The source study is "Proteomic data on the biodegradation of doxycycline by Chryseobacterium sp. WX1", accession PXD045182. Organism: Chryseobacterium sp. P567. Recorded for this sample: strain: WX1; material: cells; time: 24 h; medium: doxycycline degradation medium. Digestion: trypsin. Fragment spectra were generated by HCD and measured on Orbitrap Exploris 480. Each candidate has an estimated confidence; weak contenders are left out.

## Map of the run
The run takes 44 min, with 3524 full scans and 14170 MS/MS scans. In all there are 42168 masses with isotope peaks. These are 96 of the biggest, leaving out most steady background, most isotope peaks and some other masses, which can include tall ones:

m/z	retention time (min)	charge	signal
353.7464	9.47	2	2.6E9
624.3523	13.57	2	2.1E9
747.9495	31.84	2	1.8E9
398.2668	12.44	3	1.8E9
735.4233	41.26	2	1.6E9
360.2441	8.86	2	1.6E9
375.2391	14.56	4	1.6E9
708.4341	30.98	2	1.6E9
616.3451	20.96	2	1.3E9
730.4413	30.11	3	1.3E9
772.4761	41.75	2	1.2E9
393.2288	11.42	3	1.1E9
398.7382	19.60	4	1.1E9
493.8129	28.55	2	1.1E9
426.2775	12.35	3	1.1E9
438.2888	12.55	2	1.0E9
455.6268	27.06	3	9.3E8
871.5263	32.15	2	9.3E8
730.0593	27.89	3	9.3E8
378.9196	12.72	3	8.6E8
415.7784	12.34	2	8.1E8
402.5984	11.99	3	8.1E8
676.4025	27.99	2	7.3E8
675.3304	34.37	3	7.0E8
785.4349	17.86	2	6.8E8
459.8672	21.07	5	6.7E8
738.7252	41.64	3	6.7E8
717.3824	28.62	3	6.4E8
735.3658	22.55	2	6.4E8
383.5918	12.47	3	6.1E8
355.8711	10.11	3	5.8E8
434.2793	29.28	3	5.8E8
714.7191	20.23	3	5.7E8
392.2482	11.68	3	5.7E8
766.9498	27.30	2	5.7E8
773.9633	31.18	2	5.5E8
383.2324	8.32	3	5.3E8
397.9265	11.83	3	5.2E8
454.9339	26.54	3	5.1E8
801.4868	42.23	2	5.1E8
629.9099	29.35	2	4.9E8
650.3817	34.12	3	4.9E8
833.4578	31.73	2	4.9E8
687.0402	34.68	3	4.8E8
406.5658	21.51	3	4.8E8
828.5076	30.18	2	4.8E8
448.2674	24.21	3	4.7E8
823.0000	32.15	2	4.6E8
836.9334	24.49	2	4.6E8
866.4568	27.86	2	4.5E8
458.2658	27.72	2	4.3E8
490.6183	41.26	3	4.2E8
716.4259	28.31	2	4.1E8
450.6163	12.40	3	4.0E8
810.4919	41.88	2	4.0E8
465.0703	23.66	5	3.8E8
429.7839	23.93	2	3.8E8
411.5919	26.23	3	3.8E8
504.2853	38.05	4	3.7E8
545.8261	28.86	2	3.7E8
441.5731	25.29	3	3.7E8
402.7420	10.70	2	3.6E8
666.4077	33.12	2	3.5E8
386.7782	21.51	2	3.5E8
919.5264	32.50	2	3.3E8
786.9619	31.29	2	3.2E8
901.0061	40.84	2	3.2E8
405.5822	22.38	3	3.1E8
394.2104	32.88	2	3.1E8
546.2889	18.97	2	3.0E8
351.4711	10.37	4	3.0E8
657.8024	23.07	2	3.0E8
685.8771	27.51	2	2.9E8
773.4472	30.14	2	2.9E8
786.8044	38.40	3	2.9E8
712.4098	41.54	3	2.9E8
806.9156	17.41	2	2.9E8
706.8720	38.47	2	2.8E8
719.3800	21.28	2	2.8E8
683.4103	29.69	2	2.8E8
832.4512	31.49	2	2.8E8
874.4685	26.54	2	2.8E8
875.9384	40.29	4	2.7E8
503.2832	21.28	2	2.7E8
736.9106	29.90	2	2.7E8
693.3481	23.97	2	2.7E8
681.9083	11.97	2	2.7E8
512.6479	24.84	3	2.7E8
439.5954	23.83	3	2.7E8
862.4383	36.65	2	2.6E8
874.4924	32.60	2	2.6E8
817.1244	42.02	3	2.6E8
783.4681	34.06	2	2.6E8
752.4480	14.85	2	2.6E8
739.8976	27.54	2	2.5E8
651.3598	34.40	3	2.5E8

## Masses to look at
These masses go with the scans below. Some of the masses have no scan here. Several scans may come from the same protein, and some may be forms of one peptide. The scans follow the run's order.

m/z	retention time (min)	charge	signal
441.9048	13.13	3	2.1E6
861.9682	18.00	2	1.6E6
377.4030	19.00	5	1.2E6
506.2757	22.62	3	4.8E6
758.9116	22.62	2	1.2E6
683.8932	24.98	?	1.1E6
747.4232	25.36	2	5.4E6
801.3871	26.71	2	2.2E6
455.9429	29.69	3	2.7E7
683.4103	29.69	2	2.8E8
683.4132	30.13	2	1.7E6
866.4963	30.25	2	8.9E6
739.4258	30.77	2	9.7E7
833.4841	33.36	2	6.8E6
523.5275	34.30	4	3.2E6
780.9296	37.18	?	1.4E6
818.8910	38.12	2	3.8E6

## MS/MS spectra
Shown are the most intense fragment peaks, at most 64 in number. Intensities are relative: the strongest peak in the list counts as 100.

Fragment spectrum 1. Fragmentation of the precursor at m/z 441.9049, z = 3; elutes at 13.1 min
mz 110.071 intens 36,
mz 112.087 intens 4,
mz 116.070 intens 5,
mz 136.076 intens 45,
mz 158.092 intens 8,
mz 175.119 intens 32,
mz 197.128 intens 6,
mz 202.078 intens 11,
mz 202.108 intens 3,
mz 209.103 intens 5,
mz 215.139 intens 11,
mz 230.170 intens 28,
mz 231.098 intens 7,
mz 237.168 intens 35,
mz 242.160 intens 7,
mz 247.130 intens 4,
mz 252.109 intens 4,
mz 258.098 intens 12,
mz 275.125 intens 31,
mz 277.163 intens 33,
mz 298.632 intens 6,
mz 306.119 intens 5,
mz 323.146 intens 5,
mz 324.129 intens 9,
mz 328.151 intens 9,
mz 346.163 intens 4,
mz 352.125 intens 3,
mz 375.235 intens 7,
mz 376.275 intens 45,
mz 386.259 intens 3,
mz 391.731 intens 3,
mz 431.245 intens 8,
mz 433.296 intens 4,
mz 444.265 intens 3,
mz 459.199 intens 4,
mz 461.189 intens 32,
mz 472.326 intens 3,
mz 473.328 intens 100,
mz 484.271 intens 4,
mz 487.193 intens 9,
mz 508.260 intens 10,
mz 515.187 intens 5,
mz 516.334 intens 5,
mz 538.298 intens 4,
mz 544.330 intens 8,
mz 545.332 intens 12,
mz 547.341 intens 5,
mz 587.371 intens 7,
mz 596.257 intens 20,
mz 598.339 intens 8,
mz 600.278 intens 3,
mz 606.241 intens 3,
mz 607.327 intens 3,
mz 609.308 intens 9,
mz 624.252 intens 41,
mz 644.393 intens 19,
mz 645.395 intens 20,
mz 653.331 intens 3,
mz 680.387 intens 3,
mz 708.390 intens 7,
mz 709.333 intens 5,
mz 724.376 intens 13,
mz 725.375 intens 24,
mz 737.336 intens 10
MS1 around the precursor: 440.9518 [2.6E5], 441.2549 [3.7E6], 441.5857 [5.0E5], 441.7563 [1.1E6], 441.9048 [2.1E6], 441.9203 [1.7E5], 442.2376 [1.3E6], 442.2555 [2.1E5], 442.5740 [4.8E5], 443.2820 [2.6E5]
Leading candidate: HHADYLNPK[TMT6plex]
Est. probability: 99%
Matched peaks: y(2) 473.328 | imm Y 136.076 | y(1) 376.275 | b(5) 624.252 | imm H 110.071 | y(2)²⁺ 237.168 | b(4) 461.189 | b(2) 275.125 | cleaved tag 230.170 | a(5) 596.257 | b(6) 737.336 | internal HADY 487.193 | internal HAD 324.129 | b(3)-H2O 328.151 | b(4)²⁺ 231.098 | y(3) 587.371 | internal HA 209.103 | b(3) 346.163 | a(2) 247.130 | b(5)-H2O 606.241

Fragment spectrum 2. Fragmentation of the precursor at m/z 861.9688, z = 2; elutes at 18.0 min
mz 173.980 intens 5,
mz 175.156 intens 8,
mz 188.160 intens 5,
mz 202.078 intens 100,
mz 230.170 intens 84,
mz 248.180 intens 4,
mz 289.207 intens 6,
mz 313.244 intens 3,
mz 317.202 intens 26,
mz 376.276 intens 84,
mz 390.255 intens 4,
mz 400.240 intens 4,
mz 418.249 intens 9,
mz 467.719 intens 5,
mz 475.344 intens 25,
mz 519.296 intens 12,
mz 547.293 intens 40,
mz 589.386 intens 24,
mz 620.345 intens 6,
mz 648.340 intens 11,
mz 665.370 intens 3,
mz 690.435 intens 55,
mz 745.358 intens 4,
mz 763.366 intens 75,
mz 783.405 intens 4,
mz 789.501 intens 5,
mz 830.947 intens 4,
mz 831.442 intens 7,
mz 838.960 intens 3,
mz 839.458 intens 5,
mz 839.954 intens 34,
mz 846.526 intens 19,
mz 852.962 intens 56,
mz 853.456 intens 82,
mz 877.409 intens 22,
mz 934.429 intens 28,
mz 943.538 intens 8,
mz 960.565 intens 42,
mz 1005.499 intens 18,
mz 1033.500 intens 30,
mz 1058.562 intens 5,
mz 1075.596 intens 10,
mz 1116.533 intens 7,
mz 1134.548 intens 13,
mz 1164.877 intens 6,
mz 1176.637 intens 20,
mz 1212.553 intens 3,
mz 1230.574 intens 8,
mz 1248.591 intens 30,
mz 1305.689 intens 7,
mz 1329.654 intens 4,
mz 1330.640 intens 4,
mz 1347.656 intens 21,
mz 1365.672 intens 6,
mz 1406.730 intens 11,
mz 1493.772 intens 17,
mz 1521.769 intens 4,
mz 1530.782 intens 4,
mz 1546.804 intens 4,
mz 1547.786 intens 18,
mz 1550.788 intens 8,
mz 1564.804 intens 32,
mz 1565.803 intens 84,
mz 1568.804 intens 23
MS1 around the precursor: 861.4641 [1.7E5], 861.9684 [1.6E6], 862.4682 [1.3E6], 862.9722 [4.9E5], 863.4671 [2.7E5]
Leading candidate: [TMT6plex]-STETDNGVTNVK[TMT6plex]
Est. probability: 99%
Matched peaks: cleaved tag 230.170 | y(1) 376.276 | p-NH3²⁺ 853.456 | b(5) 763.366 | p-H2O²⁺ 852.962 | y(4) 690.435 | y(7) 960.565 | b(3) 547.293 | b(10) 1248.591 | b(8) 1033.500 | b(7) 934.429 | b(1) 317.202 | y(2) 475.344 | y(3) 589.386 | b(6) 877.409 | b(11) 1347.656 | y(9) 1176.637 | y(6) 846.526 | a(8) 1005.499 | b(9) 1134.548 | a(3) 519.296 | y(11) 1406.730 | b(4) 648.340 | y(8) 1075.596 | b(2) 418.249 | y(7)-NH3 943.538 | b(10)-H2O 1230.574 | y(10) 1305.689 | b(9)-H2O 1116.533 | a(1) 289.207 | a(4) 620.345 | y(5) 789.501 | y(8)-NH3 1058.562 | b(2)-H2O 400.240 | b(11)-H2O 1329.654 | a(2) 390.255 | b(5)-H2O 745.358 | b(11)-NH3 1330.640

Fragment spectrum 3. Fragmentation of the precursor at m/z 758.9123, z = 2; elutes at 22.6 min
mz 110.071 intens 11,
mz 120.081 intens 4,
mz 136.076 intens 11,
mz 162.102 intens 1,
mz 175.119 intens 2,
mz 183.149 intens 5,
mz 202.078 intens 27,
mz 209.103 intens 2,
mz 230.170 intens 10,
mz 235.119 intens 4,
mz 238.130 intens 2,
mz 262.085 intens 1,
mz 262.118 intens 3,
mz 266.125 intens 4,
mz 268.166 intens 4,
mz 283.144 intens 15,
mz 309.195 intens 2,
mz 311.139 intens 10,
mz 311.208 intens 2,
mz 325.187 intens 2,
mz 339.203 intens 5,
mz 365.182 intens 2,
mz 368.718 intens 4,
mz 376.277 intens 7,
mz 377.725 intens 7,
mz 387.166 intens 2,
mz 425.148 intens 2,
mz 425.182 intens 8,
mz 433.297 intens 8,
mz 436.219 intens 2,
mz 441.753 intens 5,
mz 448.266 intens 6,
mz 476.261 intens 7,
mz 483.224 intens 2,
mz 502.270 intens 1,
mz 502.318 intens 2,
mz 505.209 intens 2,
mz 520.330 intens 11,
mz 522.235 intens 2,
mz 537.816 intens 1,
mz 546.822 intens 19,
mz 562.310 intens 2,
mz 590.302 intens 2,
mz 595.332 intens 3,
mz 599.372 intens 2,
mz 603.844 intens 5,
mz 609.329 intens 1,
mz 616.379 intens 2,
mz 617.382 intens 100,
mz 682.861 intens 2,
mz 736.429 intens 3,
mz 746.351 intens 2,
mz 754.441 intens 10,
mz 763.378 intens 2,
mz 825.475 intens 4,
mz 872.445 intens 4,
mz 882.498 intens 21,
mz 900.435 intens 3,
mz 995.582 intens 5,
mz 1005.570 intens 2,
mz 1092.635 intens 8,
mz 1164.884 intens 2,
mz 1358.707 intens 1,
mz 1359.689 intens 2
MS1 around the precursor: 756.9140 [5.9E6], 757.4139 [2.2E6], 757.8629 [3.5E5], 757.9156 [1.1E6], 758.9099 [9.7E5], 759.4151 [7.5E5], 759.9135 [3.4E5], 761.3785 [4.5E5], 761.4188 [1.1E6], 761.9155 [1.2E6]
Leading candidate: YFNPIGAHPSGK[TMT6plex]
Est. probability: 99%
Matched peaks: y(4) 617.382 | y(7) 882.498 | y(9)²⁺ 546.822 | a(2) 283.144 | imm Y 136.076 | y(3) 520.330 | imm H 110.071 | cleaved tag 230.170 | y(5) 754.441 | b(2) 311.139 | y(9) 1092.635 | y(2) 433.297 | b(3) 425.182 | internal PIGAH 476.261 | y(1) 376.277 | internal PIGA 339.203 | y(8) 995.582 | y(10)²⁺ 603.844 | y(7)²⁺ 441.753 | internal GAH 266.125 | imm F 120.081 | y(6) 825.475 | a(8) 872.445 | internal HP 235.119 | internal PIG 268.166 | y(5)-H2O 736.429 | b(8) 900.435 | internal FN 262.118 | y(10)-NH3²⁺ 595.332 | y(4)-H2O 599.372 | b(7) 763.378 | b(4) 522.235 | internal NPI 325.187 | b(4)-NH3 505.209 | b(7)-NH3 746.351 | y(3)-H2O 502.318 | internal AH 209.103 | y(9)-H2O²⁺ 537.816

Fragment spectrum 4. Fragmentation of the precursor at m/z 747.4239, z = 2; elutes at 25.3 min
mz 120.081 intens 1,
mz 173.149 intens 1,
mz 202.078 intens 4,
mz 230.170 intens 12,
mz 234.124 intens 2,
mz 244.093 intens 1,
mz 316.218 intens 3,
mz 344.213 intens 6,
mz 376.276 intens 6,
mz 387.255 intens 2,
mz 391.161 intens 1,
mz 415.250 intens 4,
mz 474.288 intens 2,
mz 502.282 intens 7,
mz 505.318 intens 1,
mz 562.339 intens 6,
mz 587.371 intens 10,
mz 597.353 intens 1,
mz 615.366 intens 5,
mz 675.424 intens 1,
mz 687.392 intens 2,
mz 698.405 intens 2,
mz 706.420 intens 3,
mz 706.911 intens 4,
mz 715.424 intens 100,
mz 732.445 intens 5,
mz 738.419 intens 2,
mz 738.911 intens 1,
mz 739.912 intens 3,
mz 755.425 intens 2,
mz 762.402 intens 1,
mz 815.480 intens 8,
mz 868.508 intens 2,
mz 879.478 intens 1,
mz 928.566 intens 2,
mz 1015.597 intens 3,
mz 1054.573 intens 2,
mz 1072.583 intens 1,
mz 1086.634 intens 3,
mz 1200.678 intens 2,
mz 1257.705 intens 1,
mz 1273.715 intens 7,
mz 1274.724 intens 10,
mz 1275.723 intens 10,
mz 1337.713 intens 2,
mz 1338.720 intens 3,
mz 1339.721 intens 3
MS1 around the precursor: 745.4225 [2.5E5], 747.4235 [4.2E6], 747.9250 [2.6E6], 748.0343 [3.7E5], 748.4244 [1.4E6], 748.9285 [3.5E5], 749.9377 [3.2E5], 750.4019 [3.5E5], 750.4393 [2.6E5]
Leading candidate: [TMT6plex]-NASIM[Oxidation]GLGEK[TMT6plex]
Est. probability: 99%
Matched peaks: y(5)-NH3 715.424 | cleaved tag 230.170 | a(4) 587.371 | y(6)-CH4SO 815.480 | b(3) 502.282 | y(1) 376.276 | b(1) 344.213 | y(3) 562.339 | y(5) 732.445 | b(4) 615.366 | b(2) 415.250 | y(8)-CH4SO 1015.597 | a(1) 316.218 | y(9)-CH4SO 1086.634 | b(5)-CH4SO 698.405 | b(7)-CH4SO 868.508 | y(7)-CH4SO 928.566 | a(2) 387.255 | b(9)-CH4SO 1054.573 | b(6)-CH4SO 755.425 | a(3) 474.288 | p-H2O²⁺ 738.419 | y(4) 675.424 | y(6) 879.478 | y(2) 505.318 | p-NH3²⁺ 738.911 | b(4)-H2O 597.353 | b(5) 762.402

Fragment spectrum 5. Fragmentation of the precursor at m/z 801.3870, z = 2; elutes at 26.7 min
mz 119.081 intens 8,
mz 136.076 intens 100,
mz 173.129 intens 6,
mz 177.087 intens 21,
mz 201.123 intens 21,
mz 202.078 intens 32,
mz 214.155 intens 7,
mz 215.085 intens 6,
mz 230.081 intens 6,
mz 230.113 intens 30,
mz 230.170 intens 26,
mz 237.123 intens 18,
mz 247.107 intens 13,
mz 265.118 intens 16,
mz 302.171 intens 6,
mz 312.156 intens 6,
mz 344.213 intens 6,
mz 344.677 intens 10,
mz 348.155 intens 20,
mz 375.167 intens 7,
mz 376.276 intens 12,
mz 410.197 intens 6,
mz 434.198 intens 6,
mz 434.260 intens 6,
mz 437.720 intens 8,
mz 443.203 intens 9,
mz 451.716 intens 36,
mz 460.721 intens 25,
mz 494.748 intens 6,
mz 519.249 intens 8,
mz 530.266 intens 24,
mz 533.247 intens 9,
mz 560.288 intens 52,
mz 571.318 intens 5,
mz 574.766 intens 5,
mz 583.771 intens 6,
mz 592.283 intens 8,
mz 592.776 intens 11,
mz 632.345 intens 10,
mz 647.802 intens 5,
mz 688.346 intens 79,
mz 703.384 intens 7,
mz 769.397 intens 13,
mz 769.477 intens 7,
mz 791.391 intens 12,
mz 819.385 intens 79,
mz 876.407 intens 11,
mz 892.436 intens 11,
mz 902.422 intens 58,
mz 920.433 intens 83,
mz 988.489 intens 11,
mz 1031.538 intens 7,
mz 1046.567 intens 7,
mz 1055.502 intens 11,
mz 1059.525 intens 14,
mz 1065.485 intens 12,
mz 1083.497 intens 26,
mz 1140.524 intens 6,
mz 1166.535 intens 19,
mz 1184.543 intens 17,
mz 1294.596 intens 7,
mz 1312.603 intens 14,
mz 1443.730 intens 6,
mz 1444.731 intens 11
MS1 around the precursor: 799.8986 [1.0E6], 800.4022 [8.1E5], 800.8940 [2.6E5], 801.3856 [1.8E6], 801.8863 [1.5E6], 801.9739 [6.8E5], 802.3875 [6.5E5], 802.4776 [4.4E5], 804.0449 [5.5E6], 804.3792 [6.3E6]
Leading candidate: [TMT6plex]-NTDQMTYTQISA
Est. probability: 99%
Matched peaks: imm Y 136.076 | b(6) 920.433 | b(5) 819.385 | b(4) 688.346 | b(6)-H2O 902.422 | b(3) 560.288 | internal TQ 230.113 | cleaved tag 230.170 | b(7) 1083.497 | internal IS 201.123 | y(2) 177.087 | b(8)-H2O 1166.535 | internal TY-CO 237.123 | b(8) 1184.543 | internal TY 265.118 | b(9) 1312.603 | internal TY-H2O 247.107 | b(7)-H2O 1065.485 | a(5) 791.391 | a(6) 892.436 | a(7) 1055.502 | b(9)-H2O 1294.596 | internal IS-CO 173.129 | b(1) 344.213

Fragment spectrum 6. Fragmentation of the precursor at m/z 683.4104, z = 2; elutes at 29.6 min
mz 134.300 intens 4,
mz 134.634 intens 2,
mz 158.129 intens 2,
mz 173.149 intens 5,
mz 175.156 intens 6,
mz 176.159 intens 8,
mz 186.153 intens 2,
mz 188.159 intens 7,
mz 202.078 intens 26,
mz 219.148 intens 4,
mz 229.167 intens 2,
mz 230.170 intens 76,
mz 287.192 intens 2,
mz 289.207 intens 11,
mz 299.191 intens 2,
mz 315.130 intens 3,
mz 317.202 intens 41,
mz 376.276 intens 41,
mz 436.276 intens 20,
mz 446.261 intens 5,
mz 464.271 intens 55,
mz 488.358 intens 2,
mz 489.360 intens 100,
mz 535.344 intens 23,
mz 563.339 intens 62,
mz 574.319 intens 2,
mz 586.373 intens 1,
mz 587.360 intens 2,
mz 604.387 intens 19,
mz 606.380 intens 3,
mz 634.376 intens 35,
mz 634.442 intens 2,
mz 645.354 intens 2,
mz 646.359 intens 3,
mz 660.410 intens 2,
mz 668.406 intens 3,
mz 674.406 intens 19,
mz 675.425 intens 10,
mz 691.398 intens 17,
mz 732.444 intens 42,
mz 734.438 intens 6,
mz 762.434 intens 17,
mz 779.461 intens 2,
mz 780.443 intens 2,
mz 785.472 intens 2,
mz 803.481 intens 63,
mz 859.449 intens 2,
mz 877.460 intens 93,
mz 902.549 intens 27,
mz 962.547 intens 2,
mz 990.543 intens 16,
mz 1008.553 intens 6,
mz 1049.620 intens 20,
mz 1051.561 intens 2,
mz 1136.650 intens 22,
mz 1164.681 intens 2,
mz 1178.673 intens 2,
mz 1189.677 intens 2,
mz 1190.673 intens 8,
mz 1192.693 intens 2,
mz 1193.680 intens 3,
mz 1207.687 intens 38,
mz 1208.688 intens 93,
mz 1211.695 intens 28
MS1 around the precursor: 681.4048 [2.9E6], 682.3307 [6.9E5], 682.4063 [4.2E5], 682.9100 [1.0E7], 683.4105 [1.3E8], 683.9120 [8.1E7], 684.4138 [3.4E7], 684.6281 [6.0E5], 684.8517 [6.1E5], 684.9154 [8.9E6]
Leading candidate: [TMT6plex]-SFVAGADIK[TMT6plex]
Est. probability: 99%
Matched peaks: y(2) 489.360 | b(7) 877.460 | cleaved tag 230.170 | y(6) 803.481 | b(3) 563.339 | b(2) 464.271 | y(5) 732.444 | b(1) 317.202 | y(1) 376.276 | b(4) 634.376 | y(7) 902.549 | a(3) 535.344 | y(8) 1049.620 | a(2) 436.276 | y(3) 604.387 | p-H2O²⁺ 674.406 | b(5) 691.398 | b(6) 762.434 | b(8) 990.543 | a(1) 289.207 | y(4) 675.425 | a(6) 734.438 | b(2)-H2O 446.261 | a(4) 606.380 | internal AGAD 315.130 | a(8) 962.547 | b(7)-H2O 859.449 | y(6)-H2O 785.472 | y(3)-NH3 587.360 | y(3)-H2O 586.373

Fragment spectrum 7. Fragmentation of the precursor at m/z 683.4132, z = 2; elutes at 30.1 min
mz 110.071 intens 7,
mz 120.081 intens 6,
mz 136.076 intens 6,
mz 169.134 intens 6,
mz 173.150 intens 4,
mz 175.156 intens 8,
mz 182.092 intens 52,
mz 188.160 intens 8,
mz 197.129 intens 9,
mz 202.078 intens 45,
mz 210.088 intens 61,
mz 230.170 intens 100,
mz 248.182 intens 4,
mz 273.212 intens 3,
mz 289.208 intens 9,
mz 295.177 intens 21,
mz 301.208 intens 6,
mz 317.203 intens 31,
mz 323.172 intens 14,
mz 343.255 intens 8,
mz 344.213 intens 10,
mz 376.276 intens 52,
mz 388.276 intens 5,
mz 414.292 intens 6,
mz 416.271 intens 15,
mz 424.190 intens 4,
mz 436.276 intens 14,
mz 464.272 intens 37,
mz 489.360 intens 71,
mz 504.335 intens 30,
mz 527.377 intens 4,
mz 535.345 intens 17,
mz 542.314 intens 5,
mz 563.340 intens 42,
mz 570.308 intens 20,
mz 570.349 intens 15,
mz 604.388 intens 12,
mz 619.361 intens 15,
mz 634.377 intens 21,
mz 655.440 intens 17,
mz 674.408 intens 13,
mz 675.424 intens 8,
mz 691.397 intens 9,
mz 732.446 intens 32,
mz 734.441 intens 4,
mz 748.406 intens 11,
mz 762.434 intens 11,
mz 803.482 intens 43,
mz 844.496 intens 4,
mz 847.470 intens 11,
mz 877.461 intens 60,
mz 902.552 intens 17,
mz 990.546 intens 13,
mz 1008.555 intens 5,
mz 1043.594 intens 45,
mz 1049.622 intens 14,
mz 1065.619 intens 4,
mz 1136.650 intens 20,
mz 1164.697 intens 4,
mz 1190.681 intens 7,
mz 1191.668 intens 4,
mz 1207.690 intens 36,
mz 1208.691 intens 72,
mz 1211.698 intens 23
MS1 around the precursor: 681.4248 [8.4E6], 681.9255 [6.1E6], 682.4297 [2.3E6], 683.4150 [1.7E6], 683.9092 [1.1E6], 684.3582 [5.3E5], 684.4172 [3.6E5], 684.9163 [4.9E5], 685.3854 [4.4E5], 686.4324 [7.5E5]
The same precursor as scan 6. Shared peaks include scan 6's y(1), y(2), y(3), y(4), y(5), y(6), y(7) and y(8).
Leading candidate: [TMT6plex]-SFVAGADIK[TMT6plex]
Est. probability: 99%
Matched peaks: cleaved tag 230.170 | y(2) 489.360 | b(7) 877.461 | y(1) 376.276 | y(6) 803.482 | b(3) 563.340 | b(2) 464.272 | y(5) 732.446 | b(1) 317.203 | b(4) 634.377 | y(7) 902.552 | a(3) 535.345 | a(2) 436.276 | y(8) 1049.622 | b(8) 990.546 | p-H2O²⁺ 674.408 | y(3) 604.388 | b(6) 762.434 | a(1) 289.208 | b(5) 691.397 | y(4) 675.424 | imm F 120.081 | a(6) 734.441

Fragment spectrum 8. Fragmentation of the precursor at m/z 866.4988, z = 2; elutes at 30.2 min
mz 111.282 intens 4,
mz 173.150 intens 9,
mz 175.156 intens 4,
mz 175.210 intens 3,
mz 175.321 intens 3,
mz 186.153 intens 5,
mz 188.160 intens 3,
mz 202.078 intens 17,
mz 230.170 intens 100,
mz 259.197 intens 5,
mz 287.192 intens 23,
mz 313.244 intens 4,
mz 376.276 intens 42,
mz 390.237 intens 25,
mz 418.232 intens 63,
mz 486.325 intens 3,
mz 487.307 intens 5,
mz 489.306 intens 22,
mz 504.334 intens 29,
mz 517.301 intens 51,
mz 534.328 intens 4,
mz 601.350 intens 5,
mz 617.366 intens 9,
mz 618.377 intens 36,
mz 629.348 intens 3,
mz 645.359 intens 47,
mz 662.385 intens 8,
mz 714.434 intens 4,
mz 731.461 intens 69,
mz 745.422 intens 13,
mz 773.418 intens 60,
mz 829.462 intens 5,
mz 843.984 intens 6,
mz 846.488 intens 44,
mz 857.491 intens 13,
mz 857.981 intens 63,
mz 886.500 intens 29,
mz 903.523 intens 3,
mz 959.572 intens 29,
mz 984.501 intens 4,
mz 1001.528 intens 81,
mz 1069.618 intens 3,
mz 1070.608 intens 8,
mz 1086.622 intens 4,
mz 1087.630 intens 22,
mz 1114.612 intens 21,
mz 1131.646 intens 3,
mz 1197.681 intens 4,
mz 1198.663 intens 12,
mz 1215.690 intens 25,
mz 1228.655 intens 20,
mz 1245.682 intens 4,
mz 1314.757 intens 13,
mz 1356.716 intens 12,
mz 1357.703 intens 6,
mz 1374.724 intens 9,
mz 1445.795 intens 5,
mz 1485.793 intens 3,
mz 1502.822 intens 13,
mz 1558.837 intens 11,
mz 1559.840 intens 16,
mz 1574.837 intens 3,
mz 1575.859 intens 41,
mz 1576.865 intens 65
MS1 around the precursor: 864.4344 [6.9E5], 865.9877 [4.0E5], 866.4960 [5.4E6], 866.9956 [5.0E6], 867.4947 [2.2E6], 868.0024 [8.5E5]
Leading candidate: [TMT6plex]-GMVQQIDLNQK[TMT6plex]
Est. probability: 99%
Matched peaks: cleaved tag 230.170 | b(7) 1001.528 | y(4) 731.461 | b(2) 418.232 | p-NH3²⁺ 857.981 | b(5) 773.418 | b(3) 517.301 | b(4) 645.359 | y(5) 846.488 | y(1) 376.276 | y(3) 618.377 | y(6) 959.572 | b(6) 886.500 | y(2) 504.334 | a(2) 390.237 | y(8) 1215.690 | b(1) 287.192 | y(7) 1087.630 | a(3) 489.306 | b(8) 1114.612 | b(9) 1228.655 | y(9) 1314.757 | p-H2O²⁺ 857.491 | a(5) 745.422 | y(8)-NH3 1198.663 | b(10) 1356.716 | a(4) 617.366 | y(7)-NH3 1070.608 | y(5)-NH3 829.462 | y(3)-NH3 601.350 | a(1) 259.197 | y(2)-NH3 487.307 | y(10) 1445.795 | y(8)-H2O 1197.681 | a(8) 1086.622 | y(4)-NH3 714.434 | b(7)-NH3 984.501 | y(2)-H2O 486.325 | y(7)-H2O 1069.618

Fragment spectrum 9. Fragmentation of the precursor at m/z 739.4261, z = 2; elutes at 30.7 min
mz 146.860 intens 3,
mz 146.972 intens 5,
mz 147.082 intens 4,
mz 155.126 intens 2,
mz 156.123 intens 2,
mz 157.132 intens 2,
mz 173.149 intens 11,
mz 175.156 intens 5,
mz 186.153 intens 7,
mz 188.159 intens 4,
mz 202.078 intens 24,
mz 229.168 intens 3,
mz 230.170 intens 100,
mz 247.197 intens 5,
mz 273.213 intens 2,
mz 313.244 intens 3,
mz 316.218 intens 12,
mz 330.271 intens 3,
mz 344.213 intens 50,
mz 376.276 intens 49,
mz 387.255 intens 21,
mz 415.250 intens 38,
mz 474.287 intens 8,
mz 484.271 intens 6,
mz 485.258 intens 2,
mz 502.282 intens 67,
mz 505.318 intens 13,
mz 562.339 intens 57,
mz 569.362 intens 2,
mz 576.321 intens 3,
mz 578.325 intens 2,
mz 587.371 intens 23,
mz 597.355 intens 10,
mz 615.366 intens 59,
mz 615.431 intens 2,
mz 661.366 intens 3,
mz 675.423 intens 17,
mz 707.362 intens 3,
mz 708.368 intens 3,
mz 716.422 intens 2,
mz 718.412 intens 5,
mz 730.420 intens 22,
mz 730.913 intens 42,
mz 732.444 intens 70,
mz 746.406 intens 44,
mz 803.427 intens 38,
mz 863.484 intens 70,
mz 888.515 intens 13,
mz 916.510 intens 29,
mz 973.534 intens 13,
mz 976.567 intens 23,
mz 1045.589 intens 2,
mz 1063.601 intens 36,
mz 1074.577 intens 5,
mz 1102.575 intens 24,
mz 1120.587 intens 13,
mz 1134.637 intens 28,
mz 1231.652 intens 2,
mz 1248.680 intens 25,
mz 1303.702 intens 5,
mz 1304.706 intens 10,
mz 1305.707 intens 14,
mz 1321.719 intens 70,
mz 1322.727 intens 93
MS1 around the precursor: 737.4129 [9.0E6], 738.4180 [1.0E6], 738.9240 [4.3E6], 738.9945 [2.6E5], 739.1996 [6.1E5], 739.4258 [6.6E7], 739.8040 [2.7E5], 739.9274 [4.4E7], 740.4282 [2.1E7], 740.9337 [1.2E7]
Against scan 4, the neutral mass is about 16.00 Da lighter. Shared peaks include scan 4's b(2), b(3), b(4), y(1), y(2), y(3), y(4) and y(5). Moved by the same mass: scan 4's b(5) to 746.406, y(6) to 863.484.
Leading candidate: [TMT6plex]-NASIMGLGEK[TMT6plex]
Est. probability: 99%
Matched peaks: cleaved tag 230.170 | y(5) 732.444 | y(6) 863.484 | b(3) 502.282 | b(4) 615.366 | y(3) 562.339 | b(1) 344.213 | y(1) 376.276 | b(5) 746.406 | p-NH3²⁺ 730.913 | b(2) 415.250 | b(6) 803.427 | y(8) 1063.601 | b(7) 916.510 | y(9) 1134.637 | b(9) 1102.575 | a(4) 587.371 | y(7) 976.567 | p-H2O²⁺ 730.420 | a(2) 387.255 | y(4) 675.423 | a(7) 888.515 | y(2) 505.318 | b(8) 973.534 | a(1) 316.218 | b(4)-H2O 597.355 | a(3) 474.287 | b(3)-H2O 484.271 | a(9) 1074.577 | a(5) 718.412 | b(3)-NH3 485.258 | y(8)-H2O 1045.589

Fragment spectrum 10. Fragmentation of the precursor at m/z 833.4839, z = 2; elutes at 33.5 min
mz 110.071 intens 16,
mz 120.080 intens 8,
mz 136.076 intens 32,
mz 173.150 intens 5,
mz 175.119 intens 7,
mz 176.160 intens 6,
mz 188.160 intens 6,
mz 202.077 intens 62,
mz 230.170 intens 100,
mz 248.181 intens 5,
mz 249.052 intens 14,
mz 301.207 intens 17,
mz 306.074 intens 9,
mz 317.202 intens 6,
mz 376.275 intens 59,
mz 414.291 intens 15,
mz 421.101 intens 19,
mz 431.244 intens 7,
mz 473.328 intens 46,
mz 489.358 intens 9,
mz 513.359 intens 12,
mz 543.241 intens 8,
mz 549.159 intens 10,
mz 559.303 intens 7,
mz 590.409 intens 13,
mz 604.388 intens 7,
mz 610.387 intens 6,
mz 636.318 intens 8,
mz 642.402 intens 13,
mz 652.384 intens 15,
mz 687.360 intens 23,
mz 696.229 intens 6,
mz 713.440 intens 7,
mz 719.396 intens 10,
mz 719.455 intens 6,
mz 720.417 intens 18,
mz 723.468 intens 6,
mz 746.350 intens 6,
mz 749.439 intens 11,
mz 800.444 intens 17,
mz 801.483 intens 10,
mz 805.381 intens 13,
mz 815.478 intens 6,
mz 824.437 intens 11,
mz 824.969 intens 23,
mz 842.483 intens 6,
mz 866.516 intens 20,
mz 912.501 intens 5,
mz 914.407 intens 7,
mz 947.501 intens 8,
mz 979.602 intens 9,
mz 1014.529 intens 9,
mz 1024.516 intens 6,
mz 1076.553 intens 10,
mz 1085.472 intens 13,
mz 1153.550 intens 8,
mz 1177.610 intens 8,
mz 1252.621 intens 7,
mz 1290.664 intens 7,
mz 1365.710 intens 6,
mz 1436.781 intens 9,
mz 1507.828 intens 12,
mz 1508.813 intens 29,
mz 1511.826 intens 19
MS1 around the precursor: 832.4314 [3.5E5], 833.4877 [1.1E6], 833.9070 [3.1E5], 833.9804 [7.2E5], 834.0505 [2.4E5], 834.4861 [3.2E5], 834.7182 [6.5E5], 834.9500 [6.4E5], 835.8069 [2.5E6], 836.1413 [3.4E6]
Leading candidate: [TMT6plex]-SNQQIFETLK[TMT6plex]
Est. probability: 99%
Matched peaks: cleaved tag 230.170 | y(1) 376.275 | p-NH3²⁺ 824.969 | b(4) 687.360 | y(5) 866.516 | b(5) 800.444 | y(3) 590.409 | b(7) 1076.553 | y(6) 979.602 | y(2) 489.358 | b(8) 1177.610 | imm F 120.080 | b(3) 559.303 | b(2) 431.244 | y(4) 719.455 | b(1) 317.202

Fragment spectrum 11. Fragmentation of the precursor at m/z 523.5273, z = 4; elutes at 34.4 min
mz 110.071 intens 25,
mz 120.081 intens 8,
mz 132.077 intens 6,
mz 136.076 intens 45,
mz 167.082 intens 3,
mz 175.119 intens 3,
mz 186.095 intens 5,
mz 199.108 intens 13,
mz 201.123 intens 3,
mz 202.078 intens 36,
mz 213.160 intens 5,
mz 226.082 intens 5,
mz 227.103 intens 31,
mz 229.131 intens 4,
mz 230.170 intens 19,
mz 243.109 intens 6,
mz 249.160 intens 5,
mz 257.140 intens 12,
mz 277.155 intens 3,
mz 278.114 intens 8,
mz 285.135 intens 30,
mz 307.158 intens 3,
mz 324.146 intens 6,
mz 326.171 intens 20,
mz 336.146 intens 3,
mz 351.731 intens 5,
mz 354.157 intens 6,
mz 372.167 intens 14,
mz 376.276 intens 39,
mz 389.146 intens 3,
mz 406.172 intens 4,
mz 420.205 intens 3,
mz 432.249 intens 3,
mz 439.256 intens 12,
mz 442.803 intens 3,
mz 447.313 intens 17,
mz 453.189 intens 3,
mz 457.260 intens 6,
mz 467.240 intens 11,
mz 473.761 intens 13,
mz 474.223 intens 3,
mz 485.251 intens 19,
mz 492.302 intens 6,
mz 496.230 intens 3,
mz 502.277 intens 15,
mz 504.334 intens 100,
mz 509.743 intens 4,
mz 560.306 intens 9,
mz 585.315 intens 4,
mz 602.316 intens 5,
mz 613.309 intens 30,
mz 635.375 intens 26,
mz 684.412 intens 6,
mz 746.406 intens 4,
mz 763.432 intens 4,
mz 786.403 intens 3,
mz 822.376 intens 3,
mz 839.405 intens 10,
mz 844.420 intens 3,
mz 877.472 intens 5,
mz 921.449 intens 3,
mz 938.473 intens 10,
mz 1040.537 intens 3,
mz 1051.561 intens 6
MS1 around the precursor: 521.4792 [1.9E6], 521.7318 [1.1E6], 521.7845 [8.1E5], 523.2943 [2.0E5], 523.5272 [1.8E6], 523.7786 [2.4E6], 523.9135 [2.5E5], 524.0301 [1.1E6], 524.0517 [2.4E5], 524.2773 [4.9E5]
Leading candidate: HFSLQPEVLYNQMGAK[TMT6plex]
Est. probability: 99%
Matched peaks: y(3) 504.334 | imm Y 136.076 | y(1) 376.276 | internal PE 227.103 | b(2) 285.135 | b(5) 613.309 | y(4) 635.375 | imm H 110.071 | internal PEV 326.171 | b(4) 485.251 | cleaved tag 230.170 | y(2) 447.313 | b(3) 372.167 | internal PE-CO 199.108 | a(2) 257.140 | internal PEVL 439.256 | b(4)-H2O 467.240 | b(7) 839.405 | b(8) 938.473 | internal YN 278.114 | imm F 120.081 | b(9) 1051.561 | b(3)-H2O 354.157 | internal NQ 243.109 | y(6) 877.472 | internal LY-CO 249.160 | internal PEVLY 602.316 | internal VL 213.160 | y(5)-NH3 746.406 | y(5) 763.432 | internal YNQ 406.172 | a(5) 585.315 | b(7)²⁺ 420.205 | y(7) 1040.537 | internal SL 201.123 | b(8)-NH3 921.449 | b(5)²⁺ 307.158 | internal LY 277.155 | b(7)-NH3 822.376

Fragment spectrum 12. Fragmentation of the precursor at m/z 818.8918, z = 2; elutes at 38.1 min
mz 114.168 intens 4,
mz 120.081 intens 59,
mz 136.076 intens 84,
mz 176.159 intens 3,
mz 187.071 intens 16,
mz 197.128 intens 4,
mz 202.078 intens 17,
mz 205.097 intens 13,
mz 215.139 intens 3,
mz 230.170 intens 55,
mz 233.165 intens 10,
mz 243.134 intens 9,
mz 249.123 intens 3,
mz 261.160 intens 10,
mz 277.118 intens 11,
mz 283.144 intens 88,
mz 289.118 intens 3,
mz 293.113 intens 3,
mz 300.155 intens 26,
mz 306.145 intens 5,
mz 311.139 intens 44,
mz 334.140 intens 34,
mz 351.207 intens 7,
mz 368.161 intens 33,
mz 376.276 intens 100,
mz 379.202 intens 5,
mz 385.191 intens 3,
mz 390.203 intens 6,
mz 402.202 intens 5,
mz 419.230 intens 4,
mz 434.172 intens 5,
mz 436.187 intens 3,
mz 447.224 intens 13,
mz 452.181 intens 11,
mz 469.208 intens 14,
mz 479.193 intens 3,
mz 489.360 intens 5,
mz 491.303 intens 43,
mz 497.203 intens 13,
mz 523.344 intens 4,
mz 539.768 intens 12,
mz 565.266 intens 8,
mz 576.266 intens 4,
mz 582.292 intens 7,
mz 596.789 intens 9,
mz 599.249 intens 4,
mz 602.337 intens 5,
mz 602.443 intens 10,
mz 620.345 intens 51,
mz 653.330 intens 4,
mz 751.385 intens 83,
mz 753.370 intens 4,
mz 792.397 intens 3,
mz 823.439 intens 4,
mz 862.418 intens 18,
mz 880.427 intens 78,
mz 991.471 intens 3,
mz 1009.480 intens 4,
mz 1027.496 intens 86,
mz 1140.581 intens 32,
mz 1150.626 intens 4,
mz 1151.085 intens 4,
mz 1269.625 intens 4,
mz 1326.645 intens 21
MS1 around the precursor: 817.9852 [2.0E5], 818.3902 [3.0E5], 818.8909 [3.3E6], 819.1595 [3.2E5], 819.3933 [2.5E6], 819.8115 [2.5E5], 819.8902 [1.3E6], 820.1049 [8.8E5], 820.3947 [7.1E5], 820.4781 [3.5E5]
Leading candidate: YFGELFEMEDK[TMT6plex]
Est. probability: 99%
Matched peaks: y(1) 376.276 | a(2) 283.144 | y(6) 1027.496 | imm Y 136.076 | y(4) 751.385 | y(5) 880.427 | imm F 120.081 | cleaved tag 230.170 | y(3) 620.345 | b(2) 311.139 | y(2) 491.303 | internal FGE 334.140 | b(3) 368.161 | y(7) 1140.581 | internal GEL 300.155 | y(9) 1326.645 | y(5)-H2O 862.418 | internal GE 187.071 | a(4) 469.208 | internal FG 205.097 | internal FGEL 447.224 | b(4) 497.203 | internal FE 277.118 | internal LF-CO 233.165 | internal LF 261.160 | internal EL 243.134 | internal ELF 390.203 | y(3)-H2O 602.337 | y(8) 1269.625 | y(6)-H2O 1009.480 | b(4)-H2O 479.193 | internal FE-CO 249.123 | internal EL-CO 215.139

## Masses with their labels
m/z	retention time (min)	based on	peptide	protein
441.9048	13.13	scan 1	HHADYLNPK[TMT6plex]	Decarboxylase (A0A411DMT8)
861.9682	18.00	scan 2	[TMT6plex]-STETDNGVTNVK[TMT6plex]	PorT family protein (A0A411DMS7)
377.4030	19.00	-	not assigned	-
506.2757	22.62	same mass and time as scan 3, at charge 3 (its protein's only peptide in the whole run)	YFNPIGAHPSGK[TMT6plex]	galE (rests on one peptide)
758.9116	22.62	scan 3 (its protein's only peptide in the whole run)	YFNPIGAHPSGK[TMT6plex]	galE (rests on one peptide)
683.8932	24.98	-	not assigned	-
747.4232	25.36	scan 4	[TMT6plex]-NASIM[Oxidation]GLGEK[TMT6plex]	Decarboxylase (A0A411DMT8)
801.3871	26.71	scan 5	[TMT6plex]-NTDQMTYTQISA	Dihydrolipoamide acetyltransferase component of pyruvate dehydrogenase complex (A0A411DTF4)
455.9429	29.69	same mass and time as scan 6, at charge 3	[TMT6plex]-SFVAGADIK[TMT6plex]	Enoyl-CoA hydratase (A0A411DNW8)
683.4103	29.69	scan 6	[TMT6plex]-SFVAGADIK[TMT6plex]	Enoyl-CoA hydratase (A0A411DNW8)
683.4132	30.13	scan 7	[TMT6plex]-SFVAGADIK[TMT6plex]	Enoyl-CoA hydratase (A0A411DNW8)
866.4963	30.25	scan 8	[TMT6plex]-GMVQQIDLNQK[TMT6plex]	Decarboxylase (A0A411DMT8)
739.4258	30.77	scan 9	[TMT6plex]-NASIMGLGEK[TMT6plex]	Decarboxylase (A0A411DMT8)
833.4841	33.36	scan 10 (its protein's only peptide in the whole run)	[TMT6plex]-SNQQIFETLK[TMT6plex]	Aminopeptidase P family protein (A0A411DIP1) (rests on one peptide)
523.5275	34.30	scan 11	HFSLQPEVLYNQMGAK[TMT6plex]	PorT family protein (A0A411DMS7)
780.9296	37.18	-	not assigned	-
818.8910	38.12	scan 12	YFGELFEMEDK[TMT6plex]	Enoyl-CoA hydratase (A0A411DNW8)

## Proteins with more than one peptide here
- Scans 1, 4, 8 and 9: 3 peptides of Decarboxylase (EU348_10550, A0A411DMT8, Chryseobacterium indologenes). These scans cover residues 67-77, 220-229 and 352-360 of its 508 residues.
- Scans 2 and 11: 2 peptides of PorT family protein (EU348_10875, A0A411DMS7, Chryseobacterium indologenes). These scans cover residues 82-97 and 102-113 of its 239 residues.
- Scans 6, 7 and 12: 2 peptides of Enoyl-CoA hydratase (EU348_13070, A0A411DNW8, Chryseobacterium indologenes). These scans cover residues 61-69 and 230-240 of its 255 residues.